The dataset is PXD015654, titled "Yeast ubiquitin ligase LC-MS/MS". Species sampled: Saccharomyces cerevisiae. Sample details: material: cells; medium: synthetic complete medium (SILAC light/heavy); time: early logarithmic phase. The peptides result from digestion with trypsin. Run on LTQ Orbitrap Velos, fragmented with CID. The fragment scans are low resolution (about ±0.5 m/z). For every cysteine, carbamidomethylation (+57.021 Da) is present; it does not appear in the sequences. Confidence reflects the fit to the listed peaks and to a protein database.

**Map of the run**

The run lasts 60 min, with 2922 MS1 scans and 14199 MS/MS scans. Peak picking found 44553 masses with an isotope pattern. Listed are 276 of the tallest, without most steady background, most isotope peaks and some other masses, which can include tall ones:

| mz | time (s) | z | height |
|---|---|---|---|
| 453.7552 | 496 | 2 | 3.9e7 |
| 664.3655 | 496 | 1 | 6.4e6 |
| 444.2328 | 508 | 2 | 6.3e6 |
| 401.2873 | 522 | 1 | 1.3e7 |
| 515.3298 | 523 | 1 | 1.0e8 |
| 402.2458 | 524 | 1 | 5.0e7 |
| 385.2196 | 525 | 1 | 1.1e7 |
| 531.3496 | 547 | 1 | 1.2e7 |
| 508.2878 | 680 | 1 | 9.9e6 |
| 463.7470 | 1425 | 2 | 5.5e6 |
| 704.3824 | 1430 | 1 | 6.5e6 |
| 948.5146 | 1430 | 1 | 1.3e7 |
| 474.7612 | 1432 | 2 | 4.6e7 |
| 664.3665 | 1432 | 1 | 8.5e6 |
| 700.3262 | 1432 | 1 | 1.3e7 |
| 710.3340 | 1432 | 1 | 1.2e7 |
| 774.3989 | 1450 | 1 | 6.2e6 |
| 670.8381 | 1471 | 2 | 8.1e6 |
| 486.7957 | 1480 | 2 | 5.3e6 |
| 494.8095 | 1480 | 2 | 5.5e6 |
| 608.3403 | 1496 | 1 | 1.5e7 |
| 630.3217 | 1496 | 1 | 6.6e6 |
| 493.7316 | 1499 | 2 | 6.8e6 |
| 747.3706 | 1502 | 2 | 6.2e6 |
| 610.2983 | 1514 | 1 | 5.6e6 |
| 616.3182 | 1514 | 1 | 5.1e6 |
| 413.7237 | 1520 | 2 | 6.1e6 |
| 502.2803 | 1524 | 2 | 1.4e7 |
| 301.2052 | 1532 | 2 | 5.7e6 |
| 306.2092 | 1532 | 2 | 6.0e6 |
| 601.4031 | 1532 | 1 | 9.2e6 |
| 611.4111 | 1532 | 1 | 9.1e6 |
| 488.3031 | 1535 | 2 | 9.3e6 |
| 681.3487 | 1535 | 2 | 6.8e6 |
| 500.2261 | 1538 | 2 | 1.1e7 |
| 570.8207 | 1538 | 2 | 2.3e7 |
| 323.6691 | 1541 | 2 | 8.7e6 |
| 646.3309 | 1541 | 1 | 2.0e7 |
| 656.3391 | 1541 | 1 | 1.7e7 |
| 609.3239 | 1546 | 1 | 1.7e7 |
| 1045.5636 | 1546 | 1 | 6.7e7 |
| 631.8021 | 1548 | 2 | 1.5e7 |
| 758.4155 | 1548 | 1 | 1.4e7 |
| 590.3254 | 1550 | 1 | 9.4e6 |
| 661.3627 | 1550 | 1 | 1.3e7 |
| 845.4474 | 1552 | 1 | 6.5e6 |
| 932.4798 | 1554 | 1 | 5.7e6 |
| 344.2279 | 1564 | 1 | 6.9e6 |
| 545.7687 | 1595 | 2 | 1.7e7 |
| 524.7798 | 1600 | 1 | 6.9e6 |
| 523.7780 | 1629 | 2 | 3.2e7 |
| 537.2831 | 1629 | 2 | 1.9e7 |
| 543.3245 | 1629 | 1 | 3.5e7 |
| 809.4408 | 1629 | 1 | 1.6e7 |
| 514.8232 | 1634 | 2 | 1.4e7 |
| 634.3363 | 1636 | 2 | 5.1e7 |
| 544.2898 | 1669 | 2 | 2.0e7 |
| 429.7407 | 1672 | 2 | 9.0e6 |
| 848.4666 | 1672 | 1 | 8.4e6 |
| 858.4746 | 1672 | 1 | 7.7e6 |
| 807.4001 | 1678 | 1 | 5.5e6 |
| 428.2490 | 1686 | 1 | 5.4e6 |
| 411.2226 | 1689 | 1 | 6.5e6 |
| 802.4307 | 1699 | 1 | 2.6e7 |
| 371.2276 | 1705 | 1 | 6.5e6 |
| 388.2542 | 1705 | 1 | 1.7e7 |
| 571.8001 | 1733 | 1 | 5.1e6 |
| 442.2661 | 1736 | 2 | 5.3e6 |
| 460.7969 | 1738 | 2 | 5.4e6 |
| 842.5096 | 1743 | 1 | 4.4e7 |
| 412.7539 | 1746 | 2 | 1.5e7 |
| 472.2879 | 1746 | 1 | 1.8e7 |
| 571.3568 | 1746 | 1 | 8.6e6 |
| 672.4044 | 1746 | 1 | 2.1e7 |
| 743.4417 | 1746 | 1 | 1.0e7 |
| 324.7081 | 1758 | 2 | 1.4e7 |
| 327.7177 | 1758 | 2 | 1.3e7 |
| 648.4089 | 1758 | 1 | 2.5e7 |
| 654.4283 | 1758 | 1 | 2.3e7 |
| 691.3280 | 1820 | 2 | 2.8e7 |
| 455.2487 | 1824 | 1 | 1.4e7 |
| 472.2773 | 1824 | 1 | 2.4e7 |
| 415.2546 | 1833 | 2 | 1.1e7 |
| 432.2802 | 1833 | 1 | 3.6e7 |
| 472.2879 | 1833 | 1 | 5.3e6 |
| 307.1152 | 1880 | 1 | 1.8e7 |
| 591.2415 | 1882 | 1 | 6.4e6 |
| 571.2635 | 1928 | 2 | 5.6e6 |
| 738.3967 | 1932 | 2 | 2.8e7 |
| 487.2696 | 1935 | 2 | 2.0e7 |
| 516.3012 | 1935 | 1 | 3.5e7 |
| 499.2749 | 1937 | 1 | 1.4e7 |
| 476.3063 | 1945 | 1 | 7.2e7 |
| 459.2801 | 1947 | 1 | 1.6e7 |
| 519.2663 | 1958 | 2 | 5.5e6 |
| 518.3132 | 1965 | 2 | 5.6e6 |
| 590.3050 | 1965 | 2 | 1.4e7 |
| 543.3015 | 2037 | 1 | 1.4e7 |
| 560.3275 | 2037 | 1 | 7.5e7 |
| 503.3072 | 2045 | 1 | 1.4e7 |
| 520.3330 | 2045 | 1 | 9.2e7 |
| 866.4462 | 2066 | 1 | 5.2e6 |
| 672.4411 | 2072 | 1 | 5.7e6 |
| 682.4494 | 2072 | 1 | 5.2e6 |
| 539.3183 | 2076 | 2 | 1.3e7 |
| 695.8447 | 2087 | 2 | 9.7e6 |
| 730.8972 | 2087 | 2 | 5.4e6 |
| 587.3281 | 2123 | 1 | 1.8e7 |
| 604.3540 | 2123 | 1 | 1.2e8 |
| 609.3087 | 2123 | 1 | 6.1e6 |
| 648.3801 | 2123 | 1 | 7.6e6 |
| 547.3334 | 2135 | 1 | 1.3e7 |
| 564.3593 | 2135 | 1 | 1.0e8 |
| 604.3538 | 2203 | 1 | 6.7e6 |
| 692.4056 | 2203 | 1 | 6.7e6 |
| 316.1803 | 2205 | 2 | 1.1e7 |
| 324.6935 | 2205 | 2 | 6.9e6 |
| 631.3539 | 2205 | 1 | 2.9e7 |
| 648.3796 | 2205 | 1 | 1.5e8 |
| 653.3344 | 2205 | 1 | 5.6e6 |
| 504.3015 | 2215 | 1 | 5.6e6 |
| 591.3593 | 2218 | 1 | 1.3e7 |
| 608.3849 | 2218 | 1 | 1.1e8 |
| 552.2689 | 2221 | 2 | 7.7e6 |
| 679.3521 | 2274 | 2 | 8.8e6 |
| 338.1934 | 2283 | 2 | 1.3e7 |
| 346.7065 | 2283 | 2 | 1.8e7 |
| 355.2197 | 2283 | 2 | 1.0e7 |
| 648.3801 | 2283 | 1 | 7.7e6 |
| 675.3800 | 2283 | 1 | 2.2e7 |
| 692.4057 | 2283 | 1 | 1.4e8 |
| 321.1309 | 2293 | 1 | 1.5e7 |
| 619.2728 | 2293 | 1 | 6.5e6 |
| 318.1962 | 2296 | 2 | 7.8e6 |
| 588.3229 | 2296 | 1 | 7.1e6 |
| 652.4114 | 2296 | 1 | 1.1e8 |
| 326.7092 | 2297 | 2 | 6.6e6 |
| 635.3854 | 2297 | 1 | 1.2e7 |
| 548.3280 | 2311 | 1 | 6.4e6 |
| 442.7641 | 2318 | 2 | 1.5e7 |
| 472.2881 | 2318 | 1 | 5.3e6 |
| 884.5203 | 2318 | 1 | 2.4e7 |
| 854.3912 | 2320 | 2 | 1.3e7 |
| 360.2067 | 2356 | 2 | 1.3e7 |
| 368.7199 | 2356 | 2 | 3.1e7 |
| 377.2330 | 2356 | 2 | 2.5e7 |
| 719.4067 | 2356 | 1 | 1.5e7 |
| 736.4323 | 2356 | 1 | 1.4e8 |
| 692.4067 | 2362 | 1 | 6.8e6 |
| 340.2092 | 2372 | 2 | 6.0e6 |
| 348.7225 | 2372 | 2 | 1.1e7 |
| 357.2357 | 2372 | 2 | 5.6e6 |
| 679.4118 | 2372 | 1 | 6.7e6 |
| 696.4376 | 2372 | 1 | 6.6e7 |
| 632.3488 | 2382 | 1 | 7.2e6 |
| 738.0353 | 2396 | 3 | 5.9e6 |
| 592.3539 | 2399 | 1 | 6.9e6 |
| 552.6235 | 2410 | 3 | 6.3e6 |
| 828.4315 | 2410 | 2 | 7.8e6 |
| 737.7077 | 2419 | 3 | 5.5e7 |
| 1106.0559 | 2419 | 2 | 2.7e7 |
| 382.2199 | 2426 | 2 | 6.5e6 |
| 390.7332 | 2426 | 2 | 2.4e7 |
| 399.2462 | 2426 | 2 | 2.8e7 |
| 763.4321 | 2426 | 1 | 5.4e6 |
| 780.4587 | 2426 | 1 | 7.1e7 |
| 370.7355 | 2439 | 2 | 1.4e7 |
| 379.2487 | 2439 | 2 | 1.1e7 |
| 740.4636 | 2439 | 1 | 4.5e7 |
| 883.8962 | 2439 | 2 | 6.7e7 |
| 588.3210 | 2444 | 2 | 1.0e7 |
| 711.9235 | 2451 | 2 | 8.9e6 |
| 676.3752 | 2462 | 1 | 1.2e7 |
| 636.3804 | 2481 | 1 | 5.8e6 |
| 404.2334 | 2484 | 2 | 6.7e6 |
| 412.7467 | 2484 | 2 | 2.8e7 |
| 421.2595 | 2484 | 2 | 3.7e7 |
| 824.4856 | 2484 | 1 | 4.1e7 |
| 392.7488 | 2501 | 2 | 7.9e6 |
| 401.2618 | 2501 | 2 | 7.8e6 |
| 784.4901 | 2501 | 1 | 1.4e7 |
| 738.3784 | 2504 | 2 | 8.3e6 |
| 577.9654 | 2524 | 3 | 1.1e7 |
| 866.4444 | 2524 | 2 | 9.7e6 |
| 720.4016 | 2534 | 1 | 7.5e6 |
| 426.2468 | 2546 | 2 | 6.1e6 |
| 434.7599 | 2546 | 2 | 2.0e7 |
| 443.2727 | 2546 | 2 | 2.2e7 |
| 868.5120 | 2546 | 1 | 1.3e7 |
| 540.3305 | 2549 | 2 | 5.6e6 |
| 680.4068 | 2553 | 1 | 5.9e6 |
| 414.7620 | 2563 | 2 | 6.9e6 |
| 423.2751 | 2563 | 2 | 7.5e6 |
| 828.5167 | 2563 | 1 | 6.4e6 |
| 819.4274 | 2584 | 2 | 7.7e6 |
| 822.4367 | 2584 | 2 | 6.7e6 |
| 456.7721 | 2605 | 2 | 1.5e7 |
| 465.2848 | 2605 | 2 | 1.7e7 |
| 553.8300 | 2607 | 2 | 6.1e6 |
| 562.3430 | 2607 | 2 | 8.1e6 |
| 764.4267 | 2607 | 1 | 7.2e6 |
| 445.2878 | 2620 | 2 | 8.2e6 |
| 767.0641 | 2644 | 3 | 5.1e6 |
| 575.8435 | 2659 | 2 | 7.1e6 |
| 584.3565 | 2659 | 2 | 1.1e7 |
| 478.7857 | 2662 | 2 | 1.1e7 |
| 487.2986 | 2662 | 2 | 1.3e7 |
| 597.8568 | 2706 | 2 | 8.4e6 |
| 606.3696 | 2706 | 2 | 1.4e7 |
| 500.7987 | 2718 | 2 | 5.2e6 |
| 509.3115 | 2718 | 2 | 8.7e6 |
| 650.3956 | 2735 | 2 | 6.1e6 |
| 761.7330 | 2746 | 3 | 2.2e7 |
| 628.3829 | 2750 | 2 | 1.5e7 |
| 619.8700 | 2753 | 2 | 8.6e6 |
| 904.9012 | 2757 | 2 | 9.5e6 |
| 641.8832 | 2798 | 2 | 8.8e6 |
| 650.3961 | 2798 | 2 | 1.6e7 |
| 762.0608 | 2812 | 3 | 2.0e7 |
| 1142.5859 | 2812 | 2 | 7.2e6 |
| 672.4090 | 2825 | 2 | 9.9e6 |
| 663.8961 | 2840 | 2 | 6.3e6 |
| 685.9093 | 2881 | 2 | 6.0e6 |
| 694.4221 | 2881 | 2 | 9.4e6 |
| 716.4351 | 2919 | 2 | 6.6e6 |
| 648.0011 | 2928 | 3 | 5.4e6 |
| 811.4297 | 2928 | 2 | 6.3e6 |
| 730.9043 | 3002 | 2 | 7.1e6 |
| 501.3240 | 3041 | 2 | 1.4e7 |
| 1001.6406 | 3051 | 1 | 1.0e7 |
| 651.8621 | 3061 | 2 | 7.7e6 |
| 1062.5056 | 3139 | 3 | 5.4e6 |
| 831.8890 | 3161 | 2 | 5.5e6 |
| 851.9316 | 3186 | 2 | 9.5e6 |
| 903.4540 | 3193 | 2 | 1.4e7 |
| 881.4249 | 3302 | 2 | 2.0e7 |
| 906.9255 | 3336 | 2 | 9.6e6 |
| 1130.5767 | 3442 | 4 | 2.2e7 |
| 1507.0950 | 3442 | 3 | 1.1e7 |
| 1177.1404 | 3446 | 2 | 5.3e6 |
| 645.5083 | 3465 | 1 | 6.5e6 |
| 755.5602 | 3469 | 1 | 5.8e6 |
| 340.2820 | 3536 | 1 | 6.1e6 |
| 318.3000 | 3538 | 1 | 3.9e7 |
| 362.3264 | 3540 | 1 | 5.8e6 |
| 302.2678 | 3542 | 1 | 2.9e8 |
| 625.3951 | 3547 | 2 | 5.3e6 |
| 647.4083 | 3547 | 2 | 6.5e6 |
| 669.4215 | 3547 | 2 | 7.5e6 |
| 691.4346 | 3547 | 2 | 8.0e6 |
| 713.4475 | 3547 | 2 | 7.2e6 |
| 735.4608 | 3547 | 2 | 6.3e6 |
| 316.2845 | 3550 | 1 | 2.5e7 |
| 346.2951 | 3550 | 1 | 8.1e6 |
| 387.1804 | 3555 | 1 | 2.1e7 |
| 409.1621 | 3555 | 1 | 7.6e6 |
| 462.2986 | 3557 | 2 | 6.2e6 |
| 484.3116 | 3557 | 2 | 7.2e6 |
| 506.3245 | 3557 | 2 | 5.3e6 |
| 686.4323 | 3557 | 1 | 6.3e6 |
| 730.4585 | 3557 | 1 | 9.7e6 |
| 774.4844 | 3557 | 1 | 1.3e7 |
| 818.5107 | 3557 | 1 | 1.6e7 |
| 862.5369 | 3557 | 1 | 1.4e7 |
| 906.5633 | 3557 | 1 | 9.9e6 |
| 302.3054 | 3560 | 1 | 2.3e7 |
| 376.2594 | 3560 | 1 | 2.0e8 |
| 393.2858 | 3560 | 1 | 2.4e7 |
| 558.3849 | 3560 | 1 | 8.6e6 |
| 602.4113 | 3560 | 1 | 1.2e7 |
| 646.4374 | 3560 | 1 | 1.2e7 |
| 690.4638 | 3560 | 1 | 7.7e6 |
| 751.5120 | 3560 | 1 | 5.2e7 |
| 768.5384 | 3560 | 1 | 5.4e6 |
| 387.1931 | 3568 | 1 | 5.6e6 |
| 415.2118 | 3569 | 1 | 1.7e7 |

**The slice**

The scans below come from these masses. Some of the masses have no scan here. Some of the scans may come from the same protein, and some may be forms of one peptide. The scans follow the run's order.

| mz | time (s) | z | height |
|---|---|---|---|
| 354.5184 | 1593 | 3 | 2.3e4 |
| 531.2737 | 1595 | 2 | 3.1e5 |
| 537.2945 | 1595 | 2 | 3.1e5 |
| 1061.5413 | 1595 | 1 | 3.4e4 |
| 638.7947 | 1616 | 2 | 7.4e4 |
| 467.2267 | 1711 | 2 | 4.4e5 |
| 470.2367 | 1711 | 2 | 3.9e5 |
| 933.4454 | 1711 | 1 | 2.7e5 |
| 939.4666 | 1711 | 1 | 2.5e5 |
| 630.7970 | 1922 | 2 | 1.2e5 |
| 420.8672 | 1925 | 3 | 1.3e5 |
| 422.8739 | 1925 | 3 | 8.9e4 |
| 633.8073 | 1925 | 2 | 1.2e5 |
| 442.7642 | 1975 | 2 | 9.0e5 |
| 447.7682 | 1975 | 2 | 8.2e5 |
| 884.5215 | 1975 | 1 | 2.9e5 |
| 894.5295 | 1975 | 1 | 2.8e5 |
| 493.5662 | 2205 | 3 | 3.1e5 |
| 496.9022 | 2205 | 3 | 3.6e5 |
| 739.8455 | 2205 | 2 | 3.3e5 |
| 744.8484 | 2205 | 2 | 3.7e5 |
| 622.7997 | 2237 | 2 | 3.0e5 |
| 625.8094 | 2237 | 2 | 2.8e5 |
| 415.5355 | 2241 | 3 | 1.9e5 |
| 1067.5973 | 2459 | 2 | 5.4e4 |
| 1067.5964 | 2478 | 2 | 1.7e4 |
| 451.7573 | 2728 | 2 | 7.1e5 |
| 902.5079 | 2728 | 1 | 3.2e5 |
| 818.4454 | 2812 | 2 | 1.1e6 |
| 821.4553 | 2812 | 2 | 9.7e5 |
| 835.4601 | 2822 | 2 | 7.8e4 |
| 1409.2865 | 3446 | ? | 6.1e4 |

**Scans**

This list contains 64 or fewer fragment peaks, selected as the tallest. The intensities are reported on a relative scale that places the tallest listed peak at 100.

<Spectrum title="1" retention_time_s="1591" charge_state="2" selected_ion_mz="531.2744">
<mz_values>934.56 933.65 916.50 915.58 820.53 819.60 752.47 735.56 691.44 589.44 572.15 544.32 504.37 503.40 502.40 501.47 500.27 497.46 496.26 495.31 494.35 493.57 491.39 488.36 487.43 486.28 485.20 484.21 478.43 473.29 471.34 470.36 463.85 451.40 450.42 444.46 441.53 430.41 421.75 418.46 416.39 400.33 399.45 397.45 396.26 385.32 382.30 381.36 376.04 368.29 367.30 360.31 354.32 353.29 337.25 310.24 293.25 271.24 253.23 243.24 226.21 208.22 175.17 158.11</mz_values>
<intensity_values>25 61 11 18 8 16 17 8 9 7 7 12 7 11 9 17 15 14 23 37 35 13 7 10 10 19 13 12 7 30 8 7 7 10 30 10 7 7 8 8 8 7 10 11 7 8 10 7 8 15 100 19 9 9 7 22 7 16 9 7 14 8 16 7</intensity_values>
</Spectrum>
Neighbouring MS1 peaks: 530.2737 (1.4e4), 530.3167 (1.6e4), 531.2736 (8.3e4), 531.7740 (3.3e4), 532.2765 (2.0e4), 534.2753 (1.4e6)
Possible identities:
  KNQFAYYK: 0.99
Protein: Pleckstrin homology domain protein OPY1 (OPY1, P38271)
Peaks accounted for: y7 933.65; y3 473.29; y7 13C 934.56; y2 310.24; b7 915.58; b6 752.47; y6 819.60; b4-18 500.27; b2-17 226.21; y4 544.32; b3-17 354.32; y5 691.44; b3-18 353.29; y6 13C 820.53; b6-17 735.56; y2-17 293.25; b5 589.44; b2 243.24

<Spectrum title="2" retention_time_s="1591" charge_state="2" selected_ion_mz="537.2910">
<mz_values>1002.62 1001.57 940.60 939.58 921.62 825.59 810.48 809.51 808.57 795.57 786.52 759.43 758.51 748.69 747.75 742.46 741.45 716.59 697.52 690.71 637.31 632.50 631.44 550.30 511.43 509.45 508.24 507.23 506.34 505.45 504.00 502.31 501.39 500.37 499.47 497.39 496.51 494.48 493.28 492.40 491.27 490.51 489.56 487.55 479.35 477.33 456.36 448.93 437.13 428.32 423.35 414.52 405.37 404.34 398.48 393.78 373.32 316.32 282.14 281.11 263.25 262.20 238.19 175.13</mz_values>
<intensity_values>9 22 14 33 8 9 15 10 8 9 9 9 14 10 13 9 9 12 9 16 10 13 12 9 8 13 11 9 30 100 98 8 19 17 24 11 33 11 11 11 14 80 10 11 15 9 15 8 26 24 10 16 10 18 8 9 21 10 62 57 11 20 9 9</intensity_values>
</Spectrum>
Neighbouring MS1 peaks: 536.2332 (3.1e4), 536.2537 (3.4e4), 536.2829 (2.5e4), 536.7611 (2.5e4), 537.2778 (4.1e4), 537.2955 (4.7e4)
Possible identities:
  K[+6.0201]NQFAYYK[+6.0201]: 0.80
Protein: Pleckstrin homology domain protein OPY1 (OPY1, P38271), if the peptide is right
Peaks accounted for: y7 939.58; y3 479.35; b6 758.51; y7 13C 940.60; y2 316.32; b6-17 741.45; y4 550.30; y5 697.52; y6 825.59; b7 921.62

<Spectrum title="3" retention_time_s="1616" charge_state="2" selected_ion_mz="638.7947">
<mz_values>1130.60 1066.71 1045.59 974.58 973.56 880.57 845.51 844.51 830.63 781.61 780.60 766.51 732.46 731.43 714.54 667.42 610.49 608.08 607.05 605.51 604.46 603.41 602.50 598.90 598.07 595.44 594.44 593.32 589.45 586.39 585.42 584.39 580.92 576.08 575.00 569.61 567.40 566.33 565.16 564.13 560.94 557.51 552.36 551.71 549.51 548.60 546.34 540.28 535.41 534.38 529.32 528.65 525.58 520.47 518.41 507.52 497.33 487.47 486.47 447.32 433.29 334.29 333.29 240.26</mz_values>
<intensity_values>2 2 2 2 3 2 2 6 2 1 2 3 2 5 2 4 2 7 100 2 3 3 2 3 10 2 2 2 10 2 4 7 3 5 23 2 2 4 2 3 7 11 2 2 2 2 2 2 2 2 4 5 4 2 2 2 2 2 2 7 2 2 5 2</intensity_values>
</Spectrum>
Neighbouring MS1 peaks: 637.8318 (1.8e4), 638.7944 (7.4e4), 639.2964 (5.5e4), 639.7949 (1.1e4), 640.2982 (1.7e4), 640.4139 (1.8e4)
Possible identities:
  VGM[+15.9949]ELM[+15.9949]HNWK: 0.99
Protein: Pleckstrin homology domain protein OPY1 (OPY1, P38271)
Peaks accounted for: y9(2+) 589.45; y4 584.39; y3 447.32; y8(2+) 560.94; y6 844.51; y5 731.43; y2 333.29; y4-18 566.33; b5-17 529.32; y4 13C 585.42; y7 973.56; y6 13C 845.51; b9 1130.60; y7 13C 974.58; b5 546.34; y5 13C 732.46

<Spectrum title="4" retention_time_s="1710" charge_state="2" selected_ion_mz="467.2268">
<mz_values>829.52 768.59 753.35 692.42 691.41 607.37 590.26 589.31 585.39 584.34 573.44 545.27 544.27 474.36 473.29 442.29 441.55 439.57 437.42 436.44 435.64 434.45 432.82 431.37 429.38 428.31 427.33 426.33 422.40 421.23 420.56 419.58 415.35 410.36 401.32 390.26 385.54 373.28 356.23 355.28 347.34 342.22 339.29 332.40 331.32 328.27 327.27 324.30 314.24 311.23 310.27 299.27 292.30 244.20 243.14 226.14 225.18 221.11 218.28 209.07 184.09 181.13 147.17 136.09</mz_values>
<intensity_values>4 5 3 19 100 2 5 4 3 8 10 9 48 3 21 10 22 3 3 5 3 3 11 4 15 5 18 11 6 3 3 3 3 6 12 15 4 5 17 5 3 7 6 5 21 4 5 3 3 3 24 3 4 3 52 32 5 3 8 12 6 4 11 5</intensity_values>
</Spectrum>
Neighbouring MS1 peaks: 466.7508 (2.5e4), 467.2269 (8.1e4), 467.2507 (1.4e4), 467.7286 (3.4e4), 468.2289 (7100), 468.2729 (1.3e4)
Compared with scan 1, this peptide measures about 128.10 Da lighter. Recurring here: that scan's y2, y3, y4 and y5.
Possible identities:
  NQFAYYK: 0.99
Protein: Pleckstrin homology domain protein OPY1 (OPY1, P38271)
Peaks accounted for: y5 691.41; b2 243.14; y4 544.27; b2-17 226.14; y2 310.27; y3 473.29; y5 13C 692.42; b3 390.26; y1 147.17; y4 13C 545.27; b2-18 225.18; b3-17 373.28; immonium Y 136.09; y2-18 292.30; y3 13C 474.36; b5-17 607.37

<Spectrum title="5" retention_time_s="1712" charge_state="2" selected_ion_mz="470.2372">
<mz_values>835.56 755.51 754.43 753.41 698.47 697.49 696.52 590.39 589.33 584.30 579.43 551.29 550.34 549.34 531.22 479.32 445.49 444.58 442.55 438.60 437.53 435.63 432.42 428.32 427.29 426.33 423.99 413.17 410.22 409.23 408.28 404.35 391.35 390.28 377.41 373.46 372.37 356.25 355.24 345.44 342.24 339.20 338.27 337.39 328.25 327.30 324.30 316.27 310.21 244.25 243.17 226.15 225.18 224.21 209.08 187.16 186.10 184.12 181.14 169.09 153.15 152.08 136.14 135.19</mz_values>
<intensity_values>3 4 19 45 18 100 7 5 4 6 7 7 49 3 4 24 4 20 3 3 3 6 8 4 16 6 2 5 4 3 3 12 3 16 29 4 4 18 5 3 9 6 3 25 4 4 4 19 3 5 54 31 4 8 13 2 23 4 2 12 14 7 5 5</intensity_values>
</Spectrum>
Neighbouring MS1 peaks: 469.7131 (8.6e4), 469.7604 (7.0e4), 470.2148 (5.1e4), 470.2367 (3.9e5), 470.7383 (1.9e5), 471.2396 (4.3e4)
Relative to scan 4, the neutral mass is about 6.02 Da heavier. The peaks in common include that scan's b2 and b3. Shifted by that mass: that scan's y1 to 153.15, y2 to 316.27, y3 to 479.32, y4 to 550.34, y5 to 697.49.
Possible identities:
  NQFAYYK[+6.0201]: 0.99
Protein: Pleckstrin homology domain protein OPY1 (OPY1, P38271)
Peaks accounted for: y5 697.49; b2 243.17; y4 550.34; b2-17 226.15; y3 479.32; y2 316.27; y5 13C 698.47; b3 390.28; y1 153.15; y4 13C 551.29; y1-18 135.19; b3 13C 391.35

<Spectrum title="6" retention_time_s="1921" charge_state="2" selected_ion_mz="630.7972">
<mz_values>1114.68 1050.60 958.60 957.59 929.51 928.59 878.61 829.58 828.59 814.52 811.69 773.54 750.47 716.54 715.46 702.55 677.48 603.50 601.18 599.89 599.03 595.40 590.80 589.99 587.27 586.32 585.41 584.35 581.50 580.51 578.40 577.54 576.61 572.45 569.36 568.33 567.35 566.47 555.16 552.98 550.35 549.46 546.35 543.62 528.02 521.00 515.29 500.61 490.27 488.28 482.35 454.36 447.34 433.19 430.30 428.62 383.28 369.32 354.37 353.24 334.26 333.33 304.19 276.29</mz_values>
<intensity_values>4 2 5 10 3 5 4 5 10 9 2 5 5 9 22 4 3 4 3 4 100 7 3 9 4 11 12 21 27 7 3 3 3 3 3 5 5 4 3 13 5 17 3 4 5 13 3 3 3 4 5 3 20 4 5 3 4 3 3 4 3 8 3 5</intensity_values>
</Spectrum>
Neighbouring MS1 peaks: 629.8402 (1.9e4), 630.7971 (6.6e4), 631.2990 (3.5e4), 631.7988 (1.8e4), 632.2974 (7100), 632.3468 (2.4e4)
Compared with scan 3, the neutral mass is about 16.00 Da lighter. Shared peaks include that scan's b5, y2, y3 and y4. Shifted by that mass, divided by the ion's charge: that scan's b9 to 1114.68, y5 to 715.46, y6 to 828.59, y7 to 957.59, y8(2+) to 552.98.
Possible identities:
  VGM[+15.9949]ELMHNWK: 0.99
Protein: Pleckstrin homology domain protein OPY1 (OPY1, P38271)
Peaks accounted for: y9(2+) 581.50; y5 715.46; y4 584.35; y3 447.34; y8(2+) 552.98; y7 957.59; y6 828.59; b7 814.52; y5 13C 716.54; y2 333.33; y4-17 567.35; b8 928.59; y6 13C 829.58; y7 13C 958.60; a3 276.29; y3-17 430.30; b9 1114.68; y4-18 566.47; b6 677.48; b8 13C 929.51; b3 304.19; b5 546.35

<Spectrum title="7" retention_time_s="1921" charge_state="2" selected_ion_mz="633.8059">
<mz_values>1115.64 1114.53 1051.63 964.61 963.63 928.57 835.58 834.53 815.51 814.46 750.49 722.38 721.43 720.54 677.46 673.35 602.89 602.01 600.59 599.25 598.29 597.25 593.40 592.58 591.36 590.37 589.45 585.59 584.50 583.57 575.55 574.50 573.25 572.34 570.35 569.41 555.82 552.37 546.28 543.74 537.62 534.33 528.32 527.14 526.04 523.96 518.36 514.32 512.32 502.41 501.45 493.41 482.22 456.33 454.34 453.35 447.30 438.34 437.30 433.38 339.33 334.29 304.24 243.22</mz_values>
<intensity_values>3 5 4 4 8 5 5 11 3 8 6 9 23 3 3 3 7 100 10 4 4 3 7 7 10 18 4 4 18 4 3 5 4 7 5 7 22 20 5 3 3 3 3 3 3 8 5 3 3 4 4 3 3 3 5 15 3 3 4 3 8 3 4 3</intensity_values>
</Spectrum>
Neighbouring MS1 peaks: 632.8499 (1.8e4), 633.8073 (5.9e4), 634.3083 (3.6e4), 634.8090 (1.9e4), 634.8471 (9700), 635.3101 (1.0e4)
Relative to scan 6, this peptide measures about 6.02 Da heavier. The peaks in common include scan 6's b3, b5, b6, b7, b8 and b9. Shifted by that mass: scan 6's y2 to 339.33, y3 to 453.35, y4 to 590.37, y5 to 721.43, y6 to 834.53.
Possible identities:
  VGM[+15.9949]ELMHNWK[+6.0201]: 0.99
Protein: Pleckstrin homology domain protein OPY1 (OPY1, P38271)
Peaks accounted for: y5 721.43; y8(2+) 555.82; y4 590.37; y9(2+) 584.50; y3 453.35; y6 834.53; y5 13C 722.38; b7 814.46; y2 339.33; y7 963.63; y4-18 572.34; b9 1114.53; y6 13C 835.58; b8 928.57; y3 13C 454.34; a5 518.36; b5 546.28; y7 13C 964.61; b3 304.24; b9 13C 1115.64; b7 13C 815.51; b4 433.38; b6 677.46

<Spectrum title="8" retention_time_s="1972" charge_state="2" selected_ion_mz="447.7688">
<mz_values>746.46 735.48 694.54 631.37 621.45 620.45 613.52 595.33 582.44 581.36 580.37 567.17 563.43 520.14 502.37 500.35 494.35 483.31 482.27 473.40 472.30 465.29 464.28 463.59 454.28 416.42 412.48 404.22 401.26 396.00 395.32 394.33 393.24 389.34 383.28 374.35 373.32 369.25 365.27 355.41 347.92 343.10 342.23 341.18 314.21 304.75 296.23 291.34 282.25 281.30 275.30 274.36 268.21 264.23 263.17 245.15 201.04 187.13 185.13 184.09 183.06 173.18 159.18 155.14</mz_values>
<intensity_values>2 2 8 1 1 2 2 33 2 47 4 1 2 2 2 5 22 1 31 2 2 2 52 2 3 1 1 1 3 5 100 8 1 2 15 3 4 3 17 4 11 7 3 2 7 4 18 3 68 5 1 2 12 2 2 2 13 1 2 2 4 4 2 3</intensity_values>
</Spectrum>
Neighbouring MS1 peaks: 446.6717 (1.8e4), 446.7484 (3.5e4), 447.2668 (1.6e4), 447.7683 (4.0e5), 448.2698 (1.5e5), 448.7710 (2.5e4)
Possible identities:
  EAISVIPR[+10.0083]: 0.99
Protein: Pleckstrin homology domain protein OPY1 (OPY1, P38271)
Peaks accounted for: y3 395.32; y2 282.25; y5 581.36; b6-18 595.33; b5-18 482.27; y4 494.35; b3-18 296.23; b4-18 or y7(2+) 383.28; b2 201.04; y6(2+) 347.92; y6 694.54; b3 314.21; b5 500.35; a2 173.18; b2-18 183.06; y5(2+) 291.34; b4 401.26; y1 185.13; a5 472.30; y5 13C 582.44; b5-18 13C 483.31

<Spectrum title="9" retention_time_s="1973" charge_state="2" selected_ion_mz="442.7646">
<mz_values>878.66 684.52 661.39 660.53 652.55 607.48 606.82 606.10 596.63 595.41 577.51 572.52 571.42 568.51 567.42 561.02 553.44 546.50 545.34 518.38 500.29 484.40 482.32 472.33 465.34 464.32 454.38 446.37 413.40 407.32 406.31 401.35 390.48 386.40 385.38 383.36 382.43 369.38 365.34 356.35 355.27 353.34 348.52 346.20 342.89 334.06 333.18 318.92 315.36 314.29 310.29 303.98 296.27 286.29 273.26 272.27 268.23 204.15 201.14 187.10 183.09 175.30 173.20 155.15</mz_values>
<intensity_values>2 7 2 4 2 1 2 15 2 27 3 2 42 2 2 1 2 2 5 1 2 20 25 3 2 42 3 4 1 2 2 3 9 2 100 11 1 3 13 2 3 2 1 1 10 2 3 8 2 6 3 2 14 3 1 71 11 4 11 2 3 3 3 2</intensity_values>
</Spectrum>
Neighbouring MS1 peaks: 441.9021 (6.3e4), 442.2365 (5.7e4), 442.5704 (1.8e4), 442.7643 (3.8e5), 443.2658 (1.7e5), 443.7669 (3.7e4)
Compared with scan 8, the neutral mass is about 10.01 Da lighter. Shared peaks include scan 8's b2, b3, b4 and b5. Moved by the same mass: that scan's y1 to 175.30, y2 to 272.27, y3 to 385.38, y4 to 484.40, y5 to 571.42.
Possible identities:
  EAISVIPR: 0.99
Protein: Pleckstrin homology domain protein OPY1 (OPY1, P38271)
Peaks accounted for: y3 385.38; y2 272.27; y5 571.42; b6-18 595.41; b5-18 482.32; y4 484.40; b3-18 296.27; b4-18 383.36; b2 201.14; y6(2+) 342.89; y6 684.52; b3 314.29; a2 173.20; y1 175.30; b2-18 183.09; a5 472.33; b4 401.35; y3 13C 386.40; b5 500.29; y5 13C 572.52

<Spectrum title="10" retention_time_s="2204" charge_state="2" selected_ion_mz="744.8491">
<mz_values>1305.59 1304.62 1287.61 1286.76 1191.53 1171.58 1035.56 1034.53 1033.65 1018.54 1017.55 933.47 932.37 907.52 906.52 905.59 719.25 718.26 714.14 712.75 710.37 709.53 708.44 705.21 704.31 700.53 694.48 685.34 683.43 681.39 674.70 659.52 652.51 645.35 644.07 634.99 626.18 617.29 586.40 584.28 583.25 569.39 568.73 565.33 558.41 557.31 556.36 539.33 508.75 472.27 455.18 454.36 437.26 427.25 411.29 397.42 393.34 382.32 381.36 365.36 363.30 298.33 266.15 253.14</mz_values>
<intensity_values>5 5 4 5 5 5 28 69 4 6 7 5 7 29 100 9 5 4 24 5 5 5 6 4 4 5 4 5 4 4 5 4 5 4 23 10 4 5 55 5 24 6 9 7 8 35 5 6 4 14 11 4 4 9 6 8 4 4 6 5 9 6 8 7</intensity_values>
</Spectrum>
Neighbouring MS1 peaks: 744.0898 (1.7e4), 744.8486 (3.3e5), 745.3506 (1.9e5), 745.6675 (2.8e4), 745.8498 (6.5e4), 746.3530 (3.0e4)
Possible identities:
  TTDHQYWCVLR[+10.0083]: 0.99
Protein: Pleckstrin homology domain protein OPY1 (OPY1, P38271)
Peaks accounted for: y6 906.52; y7 1034.53; y8(2+) 586.40; y4 557.31; y6 13C 907.52; y7 13C 1035.56; b5 583.25; y9(2+) or b10-18(2+) 644.07; b4 455.18; y9-18(2+) 634.99; a4 427.25; y3 397.42; y4 13C 558.41; y7-17 1017.55; b5-18 565.33; b7 932.37; y2 298.33; y4-18 539.33; y7-17 13C 1018.54; y8 1171.58; b5 13C 584.28; b10 1304.62; b9 1191.53; b4-18 437.26; y10(2+) 694.48

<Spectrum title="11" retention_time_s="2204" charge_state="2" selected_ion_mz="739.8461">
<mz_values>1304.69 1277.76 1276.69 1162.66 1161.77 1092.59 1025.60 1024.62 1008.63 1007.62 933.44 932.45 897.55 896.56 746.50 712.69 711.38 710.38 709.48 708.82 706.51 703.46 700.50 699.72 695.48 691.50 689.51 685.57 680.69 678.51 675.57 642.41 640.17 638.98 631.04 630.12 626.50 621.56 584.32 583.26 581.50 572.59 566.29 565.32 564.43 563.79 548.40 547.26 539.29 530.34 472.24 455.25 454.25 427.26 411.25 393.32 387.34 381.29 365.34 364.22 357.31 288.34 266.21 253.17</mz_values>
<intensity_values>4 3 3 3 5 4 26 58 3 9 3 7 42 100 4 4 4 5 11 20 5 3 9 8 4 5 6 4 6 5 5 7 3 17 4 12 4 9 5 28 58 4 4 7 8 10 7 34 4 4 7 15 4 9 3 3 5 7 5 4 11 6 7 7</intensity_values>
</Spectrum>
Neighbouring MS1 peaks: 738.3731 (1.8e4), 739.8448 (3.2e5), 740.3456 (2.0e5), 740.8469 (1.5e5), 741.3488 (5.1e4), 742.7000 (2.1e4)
Against scan 10, this peptide measures about 10.01 Da lighter. Recurring here: scan 10's b4, b5, b7 and b10. Shifted by that mass: scan 10's y2 to 288.34, y3 to 387.34, y4 to 547.26, y6 to 896.56, y7 to 1024.62.
Possible identities:
  TTDHQYWCVLR: 0.99
Protein: Pleckstrin homology domain protein OPY1 (OPY1, P38271)
Peaks accounted for: y6 896.56; y8(2+) 581.50; y7 1024.62; y6 13C 897.55; y4 547.26; b5 583.26; y7 13C 1025.60; y9(2+) 638.98; b4 455.25; y9-18(2+) 630.12; y7-17 1007.62; a4 427.26; y4 13C 548.40; b7 932.45; y10(2+) 689.51; y2 288.34; b5 13C 584.32; y3 387.34; y8 1161.77; b6 746.50; b8 1092.59; y4-17 530.34; b10 1304.69; b7 13C 933.44; y7-17 13C 1008.63; y8 13C 1162.66

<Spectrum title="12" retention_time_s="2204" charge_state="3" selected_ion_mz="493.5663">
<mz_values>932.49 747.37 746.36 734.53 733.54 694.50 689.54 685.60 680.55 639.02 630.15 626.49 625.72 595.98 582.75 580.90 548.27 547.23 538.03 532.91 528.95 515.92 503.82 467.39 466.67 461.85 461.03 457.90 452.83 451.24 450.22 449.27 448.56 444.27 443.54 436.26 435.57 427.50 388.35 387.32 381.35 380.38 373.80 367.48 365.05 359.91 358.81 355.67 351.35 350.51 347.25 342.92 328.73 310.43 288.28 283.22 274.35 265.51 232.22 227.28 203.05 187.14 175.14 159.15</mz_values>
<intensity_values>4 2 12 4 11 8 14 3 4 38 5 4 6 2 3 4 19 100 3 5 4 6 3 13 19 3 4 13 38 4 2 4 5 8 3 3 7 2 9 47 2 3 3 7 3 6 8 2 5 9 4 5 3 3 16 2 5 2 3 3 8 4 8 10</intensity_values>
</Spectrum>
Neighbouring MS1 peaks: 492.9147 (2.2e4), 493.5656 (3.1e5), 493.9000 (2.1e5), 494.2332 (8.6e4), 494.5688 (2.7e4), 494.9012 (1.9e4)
Same neutral mass as scan 11, at another charge and at about the same time. Recurring here: that scan's b6, b7, y2, y3, y9(2+) and y10(2+).
Possible identities:
  TTDHQYWCVLR: 0.99
Protein: Pleckstrin homology domain protein OPY1 (OPY1, P38271)
Peaks accounted for: y3 387.32; y9(2+) 639.02; b7(2+) 466.67; y2 288.28; y10(2+) 689.54; b7-18(2+) 457.90; b6 746.36; y5 733.54; immonium W 159.15; y3 13C 388.35; b7 932.49; y5 13C 734.53; b6(2+) 373.80; b6 13C 747.37

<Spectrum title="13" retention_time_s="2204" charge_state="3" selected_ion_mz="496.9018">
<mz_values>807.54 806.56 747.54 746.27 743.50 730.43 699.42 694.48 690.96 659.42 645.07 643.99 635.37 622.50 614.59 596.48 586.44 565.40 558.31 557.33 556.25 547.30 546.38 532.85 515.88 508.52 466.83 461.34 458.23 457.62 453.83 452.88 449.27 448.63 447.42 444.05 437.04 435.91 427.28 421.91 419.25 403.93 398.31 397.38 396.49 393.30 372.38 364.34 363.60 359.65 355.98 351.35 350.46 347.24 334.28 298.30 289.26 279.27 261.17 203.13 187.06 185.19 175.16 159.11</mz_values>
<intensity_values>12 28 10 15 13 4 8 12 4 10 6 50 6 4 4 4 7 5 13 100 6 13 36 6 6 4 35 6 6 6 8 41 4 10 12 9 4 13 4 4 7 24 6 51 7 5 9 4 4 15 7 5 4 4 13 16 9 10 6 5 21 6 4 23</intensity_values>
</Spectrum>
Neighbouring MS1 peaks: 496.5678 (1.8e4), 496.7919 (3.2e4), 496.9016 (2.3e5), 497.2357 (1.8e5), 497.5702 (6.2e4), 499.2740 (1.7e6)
Same neutral mass as scan 10, in a different charge state and at about the same time. The peaks in common include that scan's y2, y3, y4, y8(2+) and y10(2+).
Possible identities:
  TTDHQYWCVLR[+10.0083]: 0.99
Protein: Pleckstrin homology domain protein OPY1 (OPY1, P38271)
Peaks accounted for: y4 557.33; y3 397.38; y9(2+) 643.99; b7(2+) 466.83; immonium W 159.11; y2 298.30; b6 746.27; y4 13C 558.31; y5 743.50; y10(2+) 694.48; y4(2+) 279.27; y5(2+) 372.38; y8(2+) 586.44; y3 13C 398.31; b2 203.13; b9(2+) 596.48; a2 175.16

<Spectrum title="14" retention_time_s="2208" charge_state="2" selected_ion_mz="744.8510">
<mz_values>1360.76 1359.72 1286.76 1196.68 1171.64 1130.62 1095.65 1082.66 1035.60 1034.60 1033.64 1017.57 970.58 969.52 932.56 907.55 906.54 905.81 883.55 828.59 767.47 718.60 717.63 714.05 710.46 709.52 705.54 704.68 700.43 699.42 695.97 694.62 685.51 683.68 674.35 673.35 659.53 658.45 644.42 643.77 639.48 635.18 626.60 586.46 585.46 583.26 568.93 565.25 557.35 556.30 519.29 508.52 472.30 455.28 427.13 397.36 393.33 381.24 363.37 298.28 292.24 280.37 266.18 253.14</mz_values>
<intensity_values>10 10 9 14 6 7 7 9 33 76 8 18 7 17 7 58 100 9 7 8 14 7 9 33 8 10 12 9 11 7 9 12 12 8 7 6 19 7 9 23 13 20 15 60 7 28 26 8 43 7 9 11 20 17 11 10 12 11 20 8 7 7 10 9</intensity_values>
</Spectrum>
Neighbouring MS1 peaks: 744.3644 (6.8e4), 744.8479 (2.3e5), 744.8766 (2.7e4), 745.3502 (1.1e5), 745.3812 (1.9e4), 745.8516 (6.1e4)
The same precursor as scan 10 and at about the same time. Recurring here: scan 10's y2, y3, y4, y6, y7, y8, y8(2+) and y10(2+).
Possible identities:
  TTDHQYWCVLR[+10.0083]: 0.99
Protein: Pleckstrin homology domain protein OPY1 (OPY1, P38271)
Peaks accounted for: y6 906.54; y7 1034.60; y8(2+) 586.46; y6 13C 907.55; y4 557.35; y7 13C 1035.60; b5 583.26; y7-17 1017.57; b4 455.28; y10-18(2+) 685.51; y10(2+) 694.62; y3 397.36; y9 1286.76; b5-18 565.25; y2 298.28; b7 932.56; y2-18 280.37; b5(2+) 292.24; y8 1171.64

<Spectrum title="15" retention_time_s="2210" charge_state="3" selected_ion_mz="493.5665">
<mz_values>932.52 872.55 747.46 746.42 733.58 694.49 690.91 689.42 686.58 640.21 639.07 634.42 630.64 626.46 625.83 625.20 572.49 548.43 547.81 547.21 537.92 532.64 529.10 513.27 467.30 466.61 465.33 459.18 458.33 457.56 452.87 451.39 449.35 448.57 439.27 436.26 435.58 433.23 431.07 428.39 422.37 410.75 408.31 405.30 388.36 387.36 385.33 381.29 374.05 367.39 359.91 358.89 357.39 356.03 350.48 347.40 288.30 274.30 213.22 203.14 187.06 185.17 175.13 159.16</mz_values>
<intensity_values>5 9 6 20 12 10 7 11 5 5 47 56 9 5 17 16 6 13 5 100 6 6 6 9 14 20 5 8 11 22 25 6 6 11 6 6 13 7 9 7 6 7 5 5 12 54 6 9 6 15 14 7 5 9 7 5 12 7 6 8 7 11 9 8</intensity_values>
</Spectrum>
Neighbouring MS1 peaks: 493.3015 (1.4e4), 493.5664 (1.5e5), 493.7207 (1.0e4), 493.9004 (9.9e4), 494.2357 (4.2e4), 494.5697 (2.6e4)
Same neutral mass as scan 11, at another charge and at about the same time. The peaks in common include that scan's b6, b7, y2, y3, y9(2+) and y10(2+).
Possible identities:
  TTDHQYWCVLR: 0.99
Protein: Pleckstrin homology domain protein OPY1 (OPY1, P38271)
Peaks accounted for: b8(2+) or y4 547.21; y3 387.36; y9(2+) 639.07; b7(2+) 466.61; b6 746.42; y5(2+) 367.39; y2 288.30; y5 733.58; y3 13C 388.36; y10(2+) 689.42; b2-18 185.17; y1 175.13; immonium W 159.16; b2 203.14; y4(2+) 274.30; b6 13C 747.46; b7 932.52

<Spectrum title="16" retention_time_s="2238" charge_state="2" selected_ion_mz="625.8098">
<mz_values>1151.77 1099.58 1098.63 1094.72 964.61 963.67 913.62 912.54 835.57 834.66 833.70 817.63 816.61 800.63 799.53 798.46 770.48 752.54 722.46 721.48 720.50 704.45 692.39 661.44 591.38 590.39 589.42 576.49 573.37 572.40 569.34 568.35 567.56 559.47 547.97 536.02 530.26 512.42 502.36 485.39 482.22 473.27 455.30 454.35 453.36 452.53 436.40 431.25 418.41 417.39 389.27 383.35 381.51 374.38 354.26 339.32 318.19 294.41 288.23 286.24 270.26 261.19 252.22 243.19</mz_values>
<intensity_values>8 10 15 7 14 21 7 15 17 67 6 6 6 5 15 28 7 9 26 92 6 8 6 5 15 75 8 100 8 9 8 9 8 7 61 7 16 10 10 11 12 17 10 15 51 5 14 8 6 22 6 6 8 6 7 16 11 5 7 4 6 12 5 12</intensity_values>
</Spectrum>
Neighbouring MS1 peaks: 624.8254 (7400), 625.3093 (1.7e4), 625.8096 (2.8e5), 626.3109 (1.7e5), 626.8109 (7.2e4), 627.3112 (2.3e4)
Against scan 7, the neutral mass is about 15.99 Da lighter. Recurring here: that scan's y2, y3, y4, y5, y6 and y7. Shifted by that mass: scan 7's b3 to 288.23, b4 to 417.39, b5 to 530.26, b6 to 661.44, b7 to 798.46.
Possible identities:
  VGMELMHNWK[+6.0201]: 0.99
Protein: Pleckstrin homology domain protein OPY1 (OPY1, P38271)
Peaks accounted for: y9(2+) 576.49; y5 721.48; y4 590.39; y6 834.66; y8(2+) 547.97; y3 453.36; b7 798.46; y5 13C 722.46; b4 417.39; y7 963.67; y6 13C 835.57; b5 530.26; y2 339.32; y4 13C 591.38; b8 912.54; b7 13C 799.53; y3 13C 454.35; b9 1098.63; y7 13C 964.61; y3-17 436.40; b9 13C 1099.58; a5 502.36; b5-18 512.42; y4-18 572.40; y5-17 704.45; y9 1151.77; a7 770.48; b3 288.23; b8 13C 913.62; y8 1094.72; b3-18 270.26; a4 389.27; y6-17 817.63; y6-18 816.61; b4 13C 418.41; b6 661.44

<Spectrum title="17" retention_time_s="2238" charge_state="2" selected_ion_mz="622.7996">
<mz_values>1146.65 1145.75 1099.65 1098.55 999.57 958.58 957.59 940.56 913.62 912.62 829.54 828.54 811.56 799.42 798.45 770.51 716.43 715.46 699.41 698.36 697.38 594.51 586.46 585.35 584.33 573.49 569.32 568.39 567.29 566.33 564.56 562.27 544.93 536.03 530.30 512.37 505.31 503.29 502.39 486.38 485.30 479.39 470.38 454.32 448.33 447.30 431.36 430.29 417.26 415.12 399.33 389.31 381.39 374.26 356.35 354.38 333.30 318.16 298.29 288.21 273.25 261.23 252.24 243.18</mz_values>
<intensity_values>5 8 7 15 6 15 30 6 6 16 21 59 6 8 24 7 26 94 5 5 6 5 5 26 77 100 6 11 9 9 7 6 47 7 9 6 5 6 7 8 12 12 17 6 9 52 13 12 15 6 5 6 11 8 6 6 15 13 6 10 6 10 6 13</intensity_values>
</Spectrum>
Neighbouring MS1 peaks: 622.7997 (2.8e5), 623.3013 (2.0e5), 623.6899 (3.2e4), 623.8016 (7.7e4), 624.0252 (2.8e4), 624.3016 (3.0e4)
Compared with scan 16, the neutral mass is about 6.02 Da lighter. Shared peaks include that scan's b3, b4, b5, b7, b8 and b9. Moved by the same mass: that scan's y2 to 333.30, y3 to 447.30, y4 to 584.33, y5 to 715.46, y6 to 828.54.
Possible identities:
  VGMELMHNWK: 0.99
Protein: Pleckstrin homology domain protein OPY1 (OPY1, P38271)
Peaks accounted for: y9(2+) 573.49; y5 715.46; y4 584.33; y6 828.54; y3 447.30; y8(2+) 544.93; y7 957.59; y4 13C 585.35; y5 13C 716.43; b7 798.45; y6 13C 829.54; y7-18(2+) 470.38; b8 912.62; y7 13C 958.58; b9 1098.55; y2 333.30; b4 417.26; y3-17 430.29; y7(2+) 479.39; b3 288.21; y4-18 566.33; b5 530.30; y3 13C 448.33; b7 13C 799.42; y9 1145.75; b9 13C 1099.65; a5 502.39; a7 770.51; b8 13C 913.62; y5-18 697.38; y7-17 940.56; b5-18 512.37; y6-17 811.56; a4 389.31; b4-18 399.33; y9 13C 1146.65

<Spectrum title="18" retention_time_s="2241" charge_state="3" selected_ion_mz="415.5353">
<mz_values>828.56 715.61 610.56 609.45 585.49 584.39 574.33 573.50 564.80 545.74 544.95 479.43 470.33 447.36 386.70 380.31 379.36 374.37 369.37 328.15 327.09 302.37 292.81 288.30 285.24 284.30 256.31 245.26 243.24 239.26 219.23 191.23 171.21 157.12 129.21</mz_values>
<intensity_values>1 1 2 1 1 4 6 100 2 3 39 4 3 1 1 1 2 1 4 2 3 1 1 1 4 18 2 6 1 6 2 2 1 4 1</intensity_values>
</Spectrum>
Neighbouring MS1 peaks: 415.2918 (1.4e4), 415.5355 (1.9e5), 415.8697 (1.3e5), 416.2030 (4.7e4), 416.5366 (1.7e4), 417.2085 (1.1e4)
The same neutral mass as scan 17, in a different charge state and at about the same time. Shared peaks include scan 17's y4, y7(2+), y8(2+) and y9(2+).
Possible identities:
  VGMELMHNWK: 0.99
Protein: Pleckstrin homology domain protein OPY1 (OPY1, P38271)
Peaks accounted for: y9(2+) 573.50; y8(2+) 544.95; y5(3+) 239.26; y7(2+) 479.43; b2 157.12; y4 584.39; y7-18(2+) 470.33; y4 13C 585.49

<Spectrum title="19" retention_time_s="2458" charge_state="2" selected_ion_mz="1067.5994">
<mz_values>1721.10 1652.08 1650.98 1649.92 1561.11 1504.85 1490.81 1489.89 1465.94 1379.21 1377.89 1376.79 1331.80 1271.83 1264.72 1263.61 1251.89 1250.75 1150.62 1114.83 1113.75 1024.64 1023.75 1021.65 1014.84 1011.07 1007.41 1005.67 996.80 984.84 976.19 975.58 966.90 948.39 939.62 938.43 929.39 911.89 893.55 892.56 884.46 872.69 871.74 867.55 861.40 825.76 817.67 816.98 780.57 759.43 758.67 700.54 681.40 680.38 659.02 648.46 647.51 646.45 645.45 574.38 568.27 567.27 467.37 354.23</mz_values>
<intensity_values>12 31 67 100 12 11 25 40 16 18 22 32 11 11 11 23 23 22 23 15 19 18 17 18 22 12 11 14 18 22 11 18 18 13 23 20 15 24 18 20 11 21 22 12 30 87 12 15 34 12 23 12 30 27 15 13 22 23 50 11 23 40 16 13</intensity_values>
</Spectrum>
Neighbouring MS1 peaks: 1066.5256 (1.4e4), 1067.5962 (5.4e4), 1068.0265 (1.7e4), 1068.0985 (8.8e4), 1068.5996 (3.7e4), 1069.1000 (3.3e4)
Possible identities:
  IAGATAPSSQHEILIASNLIK: 0.99
Protein: Pleckstrin homology domain protein OPY1 (OPY1, P38271)
Peaks accounted for: y15 1649.92; y15(2+) 825.76; y15 13C 1650.98; y6 645.45; b15 1489.89; b14 1376.79; y16(2+) 861.40; b15 13C 1490.81; y17(2+) 911.89; b13 1263.61; y6 13C 646.45; b12 1150.62; y7 758.67; y8 871.74; y11 1250.75; b14 13C 1377.89; y9 984.84; y10 1113.75; y19(2+) 975.58; b11 1021.65; y13 1465.94; b6-18 467.37; y10 13C 1114.83; y16 1721.10; y20(2+) 1011.07; b10-17 867.55; b13 13C 1264.72; y5 574.38; b10 884.46

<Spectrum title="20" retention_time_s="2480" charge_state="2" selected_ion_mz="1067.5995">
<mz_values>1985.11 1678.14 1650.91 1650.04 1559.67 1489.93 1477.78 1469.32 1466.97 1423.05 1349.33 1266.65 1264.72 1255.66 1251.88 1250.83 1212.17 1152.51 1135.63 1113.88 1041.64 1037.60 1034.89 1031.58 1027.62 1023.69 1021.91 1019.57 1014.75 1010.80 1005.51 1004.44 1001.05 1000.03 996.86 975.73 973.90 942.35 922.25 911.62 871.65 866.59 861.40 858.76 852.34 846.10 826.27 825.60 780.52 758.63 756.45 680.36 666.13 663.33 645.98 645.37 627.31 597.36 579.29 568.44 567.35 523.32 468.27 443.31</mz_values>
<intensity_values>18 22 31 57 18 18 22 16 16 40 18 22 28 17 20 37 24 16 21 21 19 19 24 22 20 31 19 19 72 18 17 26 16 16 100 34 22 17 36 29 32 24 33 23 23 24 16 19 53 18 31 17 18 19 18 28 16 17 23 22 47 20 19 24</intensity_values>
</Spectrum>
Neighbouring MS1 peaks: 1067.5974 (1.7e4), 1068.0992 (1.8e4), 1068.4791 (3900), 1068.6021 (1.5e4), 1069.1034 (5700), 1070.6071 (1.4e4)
The same precursor as scan 19 and at about the same time. Shared peaks include scan 19's y8, y10, y11, y15, y15(2+), y16(2+), y17(2+) and y19(2+).
Possible identities:
  IAGATAPSSQHEILIASNLIK: 0.99
Protein: Pleckstrin homology domain protein OPY1 (OPY1, P38271)
Peaks accounted for: y15 1650.04; y11 1250.83; y19(2+) 975.73; y16(2+) 861.40; y8 871.65; y15 13C 1650.91; b9 756.45; y17(2+) 911.62; y6 645.37; b10-18 866.59; y10 1113.88; y11 13C 1251.88; y15(2+) 825.60; y7 758.63; b15 1489.93

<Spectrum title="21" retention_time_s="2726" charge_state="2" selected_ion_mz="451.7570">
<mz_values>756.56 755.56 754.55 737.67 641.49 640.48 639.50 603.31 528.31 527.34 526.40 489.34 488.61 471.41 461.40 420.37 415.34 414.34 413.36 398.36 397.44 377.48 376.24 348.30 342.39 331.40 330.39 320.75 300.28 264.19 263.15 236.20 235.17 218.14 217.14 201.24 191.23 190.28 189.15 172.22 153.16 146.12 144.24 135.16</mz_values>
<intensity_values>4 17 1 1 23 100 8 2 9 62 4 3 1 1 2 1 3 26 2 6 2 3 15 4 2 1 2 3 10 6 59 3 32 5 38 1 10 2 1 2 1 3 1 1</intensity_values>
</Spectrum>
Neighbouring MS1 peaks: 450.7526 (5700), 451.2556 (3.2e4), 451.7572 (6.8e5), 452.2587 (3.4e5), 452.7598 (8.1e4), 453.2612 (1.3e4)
Possible identities:
  FDILNFK[+6.0201]: 0.99
Protein: Pleckstrin homology domain protein OPY1 (OPY1, P38271)
Peaks accounted for: y5 640.48; y4 527.34; b2 263.15; a2 235.17; y3 414.34; y5 13C 641.49; y6 755.56; b3 376.24; y2 300.28; y4 13C 528.31; y6 13C 756.56; a3 348.30; b4 489.34; y5(2+) 320.75; y3 13C 415.34; b5 603.31; y1 153.16

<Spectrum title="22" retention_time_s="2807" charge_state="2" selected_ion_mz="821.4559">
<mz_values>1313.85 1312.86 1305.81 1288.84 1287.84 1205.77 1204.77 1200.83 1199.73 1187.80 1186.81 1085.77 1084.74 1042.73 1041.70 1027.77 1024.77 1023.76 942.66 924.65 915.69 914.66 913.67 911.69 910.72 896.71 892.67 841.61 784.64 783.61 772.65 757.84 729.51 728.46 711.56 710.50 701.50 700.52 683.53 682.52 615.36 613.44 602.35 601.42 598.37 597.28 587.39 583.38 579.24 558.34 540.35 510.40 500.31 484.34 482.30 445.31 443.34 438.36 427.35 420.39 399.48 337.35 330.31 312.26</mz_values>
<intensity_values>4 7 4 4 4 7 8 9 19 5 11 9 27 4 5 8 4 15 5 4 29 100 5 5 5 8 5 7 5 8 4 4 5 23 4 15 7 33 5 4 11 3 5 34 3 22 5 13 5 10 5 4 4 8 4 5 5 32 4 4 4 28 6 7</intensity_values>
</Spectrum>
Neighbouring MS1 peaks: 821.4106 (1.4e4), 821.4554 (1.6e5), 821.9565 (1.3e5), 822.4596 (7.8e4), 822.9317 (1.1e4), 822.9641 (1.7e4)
Possible identities:
  ISELDGILTVYTPSK[+6.0201]: 0.99
Protein: Pleckstrin homology domain protein OPY1 (OPY1, P38271)
Peaks accounted for: y8 914.66; y5 601.42; y6 700.52; y4 438.36; y8 13C 915.69; y3 337.35; y10 1084.74; b7 728.46; b6-18 597.28; y11 1199.73; b10-18 1023.76; b7-18 710.50; y5-18 583.38; b11-18 1186.81; b6 615.36; b5 558.34; y10 13C 1085.77; y11 13C 1200.83; b11 1204.77; y8-18 896.71; y7-18 783.61; y9 1027.77; b8 841.61; b11 13C 1205.77; b3-18 312.26; y6 13C 701.50; y12 1312.86; b3 330.31; b7 13C 729.51; a6 587.39; y5 13C 602.35; b9 942.66; y7-18 13C 784.64; b10 1041.70; b4 443.34; y6-17 683.53; b5-18 540.35; b11-18 13C 1187.80; b7-18 13C 711.56; b12-18 1287.84; b9-18 924.65; b12 1305.81; b10-18 13C 1024.77; y6-18 682.52; b12-18 13C 1288.84; y4-18 420.39; b10 13C 1042.73; y12 13C 1313.85

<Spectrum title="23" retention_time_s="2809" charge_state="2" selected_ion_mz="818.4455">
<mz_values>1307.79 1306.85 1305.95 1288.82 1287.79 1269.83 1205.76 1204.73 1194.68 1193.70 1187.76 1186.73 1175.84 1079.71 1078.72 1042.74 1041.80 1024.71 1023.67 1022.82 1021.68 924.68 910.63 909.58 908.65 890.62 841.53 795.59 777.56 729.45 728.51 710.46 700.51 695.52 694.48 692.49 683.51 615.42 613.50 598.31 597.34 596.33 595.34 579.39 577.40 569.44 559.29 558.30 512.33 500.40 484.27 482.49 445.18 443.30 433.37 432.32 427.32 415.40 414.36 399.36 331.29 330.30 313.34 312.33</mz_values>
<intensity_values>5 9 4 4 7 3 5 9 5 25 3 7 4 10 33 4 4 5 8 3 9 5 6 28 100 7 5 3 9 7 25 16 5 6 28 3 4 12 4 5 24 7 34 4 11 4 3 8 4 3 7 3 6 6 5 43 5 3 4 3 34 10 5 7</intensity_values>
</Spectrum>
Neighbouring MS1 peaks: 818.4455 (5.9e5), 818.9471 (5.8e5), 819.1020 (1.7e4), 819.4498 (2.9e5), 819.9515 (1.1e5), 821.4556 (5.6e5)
Relative to scan 22, the neutral mass is about 6.02 Da lighter. The peaks in common include scan 22's b3, b4, b5, b6, b7, b8, b10 and b11. Shifted by that mass: scan 22's y3 to 331.29, y4 to 432.32, y5 to 595.34, y6 to 694.48, y8 to 908.65.
Possible identities:
  ISELDGILTVYTPSK: 0.99
Protein: Pleckstrin homology domain protein OPY1 (OPY1, P38271)
Peaks accounted for: y8 908.65; y4 432.32; y3 331.29; y5 595.34; y10 1078.72; y8 13C 909.58; y6 694.48; b7 728.51; y11 1193.70; b6-18 597.34; b7-18 710.46; b6 615.42; y5-18 577.40; b3 330.30; y10 13C 1079.71; y7-18 777.56; b11 1204.73; y9 1021.68; y12 1306.85; b5 558.30; b10-18 1023.67; b3-18 312.33; b7 13C 729.45; y5 13C 596.33; b12-18 1287.79; b11-18 1186.73; y8-18 890.62; b4 443.30; y6 13C 695.52; b9-18 924.68; y11 13C 1194.68; b8 841.53; b11 13C 1205.76; a7 700.51; y4 13C 433.37; b10-18 13C 1024.71; y12 13C 1307.79; b10 1041.80; y4-18 414.36; y7 795.59; b5 13C 559.29; b11-18 13C 1187.76; y9 13C 1022.82

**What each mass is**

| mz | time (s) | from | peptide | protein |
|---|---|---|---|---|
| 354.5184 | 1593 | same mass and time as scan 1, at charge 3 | KNQFAYYK | OPY1 |
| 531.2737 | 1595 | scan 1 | KNQFAYYK | OPY1 |
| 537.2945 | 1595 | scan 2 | K[+6.0201]NQFAYYK[+6.0201] (uncertain) | OPY1, if the peptide is right |
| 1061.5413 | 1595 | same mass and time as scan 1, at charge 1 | KNQFAYYK | OPY1 |
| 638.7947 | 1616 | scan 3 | VGM[+15.9949]ELM[+15.9949]HNWK | OPY1 |
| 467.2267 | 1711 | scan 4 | NQFAYYK | OPY1 |
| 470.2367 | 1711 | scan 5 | NQFAYYK[+6.0201] | OPY1 |
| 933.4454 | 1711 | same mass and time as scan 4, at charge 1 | NQFAYYK | OPY1 |
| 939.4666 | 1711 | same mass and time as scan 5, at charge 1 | NQFAYYK[+6.0201] | OPY1 |
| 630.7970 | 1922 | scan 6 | VGM[+15.9949]ELMHNWK | OPY1 |
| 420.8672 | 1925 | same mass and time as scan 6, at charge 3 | VGM[+15.9949]ELMHNWK | OPY1 |
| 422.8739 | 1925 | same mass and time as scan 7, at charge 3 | VGM[+15.9949]ELMHNWK[+6.0201] | OPY1 |
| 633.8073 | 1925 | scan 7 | VGM[+15.9949]ELMHNWK[+6.0201] | OPY1 |
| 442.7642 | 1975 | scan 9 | EAISVIPR | OPY1 |
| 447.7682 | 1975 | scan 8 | EAISVIPR[+10.0083] | OPY1 |
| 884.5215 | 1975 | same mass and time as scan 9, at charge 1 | EAISVIPR | OPY1 |
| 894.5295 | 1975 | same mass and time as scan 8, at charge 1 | EAISVIPR[+10.0083] | OPY1 |
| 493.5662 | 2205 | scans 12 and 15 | TTDHQYWCVLR | OPY1 |
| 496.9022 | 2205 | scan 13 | TTDHQYWCVLR[+10.0083] | OPY1 |
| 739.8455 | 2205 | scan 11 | TTDHQYWCVLR | OPY1 |
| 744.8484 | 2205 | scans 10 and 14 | TTDHQYWCVLR[+10.0083] | OPY1 |
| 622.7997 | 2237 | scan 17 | VGMELMHNWK | OPY1 |
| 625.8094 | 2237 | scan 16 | VGMELMHNWK[+6.0201] | OPY1 |
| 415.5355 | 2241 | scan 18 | VGMELMHNWK | OPY1 |
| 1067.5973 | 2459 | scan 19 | IAGATAPSSQHEILIASNLIK | OPY1 |
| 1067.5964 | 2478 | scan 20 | IAGATAPSSQHEILIASNLIK | OPY1 |
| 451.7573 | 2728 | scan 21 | FDILNFK[+6.0201] | OPY1 |
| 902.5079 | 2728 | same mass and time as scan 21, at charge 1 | FDILNFK[+6.0201] | OPY1 |
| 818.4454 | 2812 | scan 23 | ISELDGILTVYTPSK | OPY1 |
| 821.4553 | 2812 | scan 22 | ISELDGILTVYTPSK[+6.0201] | OPY1 |
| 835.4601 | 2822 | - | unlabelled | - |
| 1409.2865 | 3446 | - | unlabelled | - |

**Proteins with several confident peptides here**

- Scans 1, 3, 4, 5, 6, 7, 8, 9, 10, 11, 12, 13, 14, 15, 16, 17, 18, 19, 20, 21, 22 and 23: 8 peptides of Pleckstrin homology domain protein OPY1 (OPY1, P38271). These scans cover residues 2-22, 66-84, 90-119 and 133-142 of its 328 residues. Scan 2 may belong here too.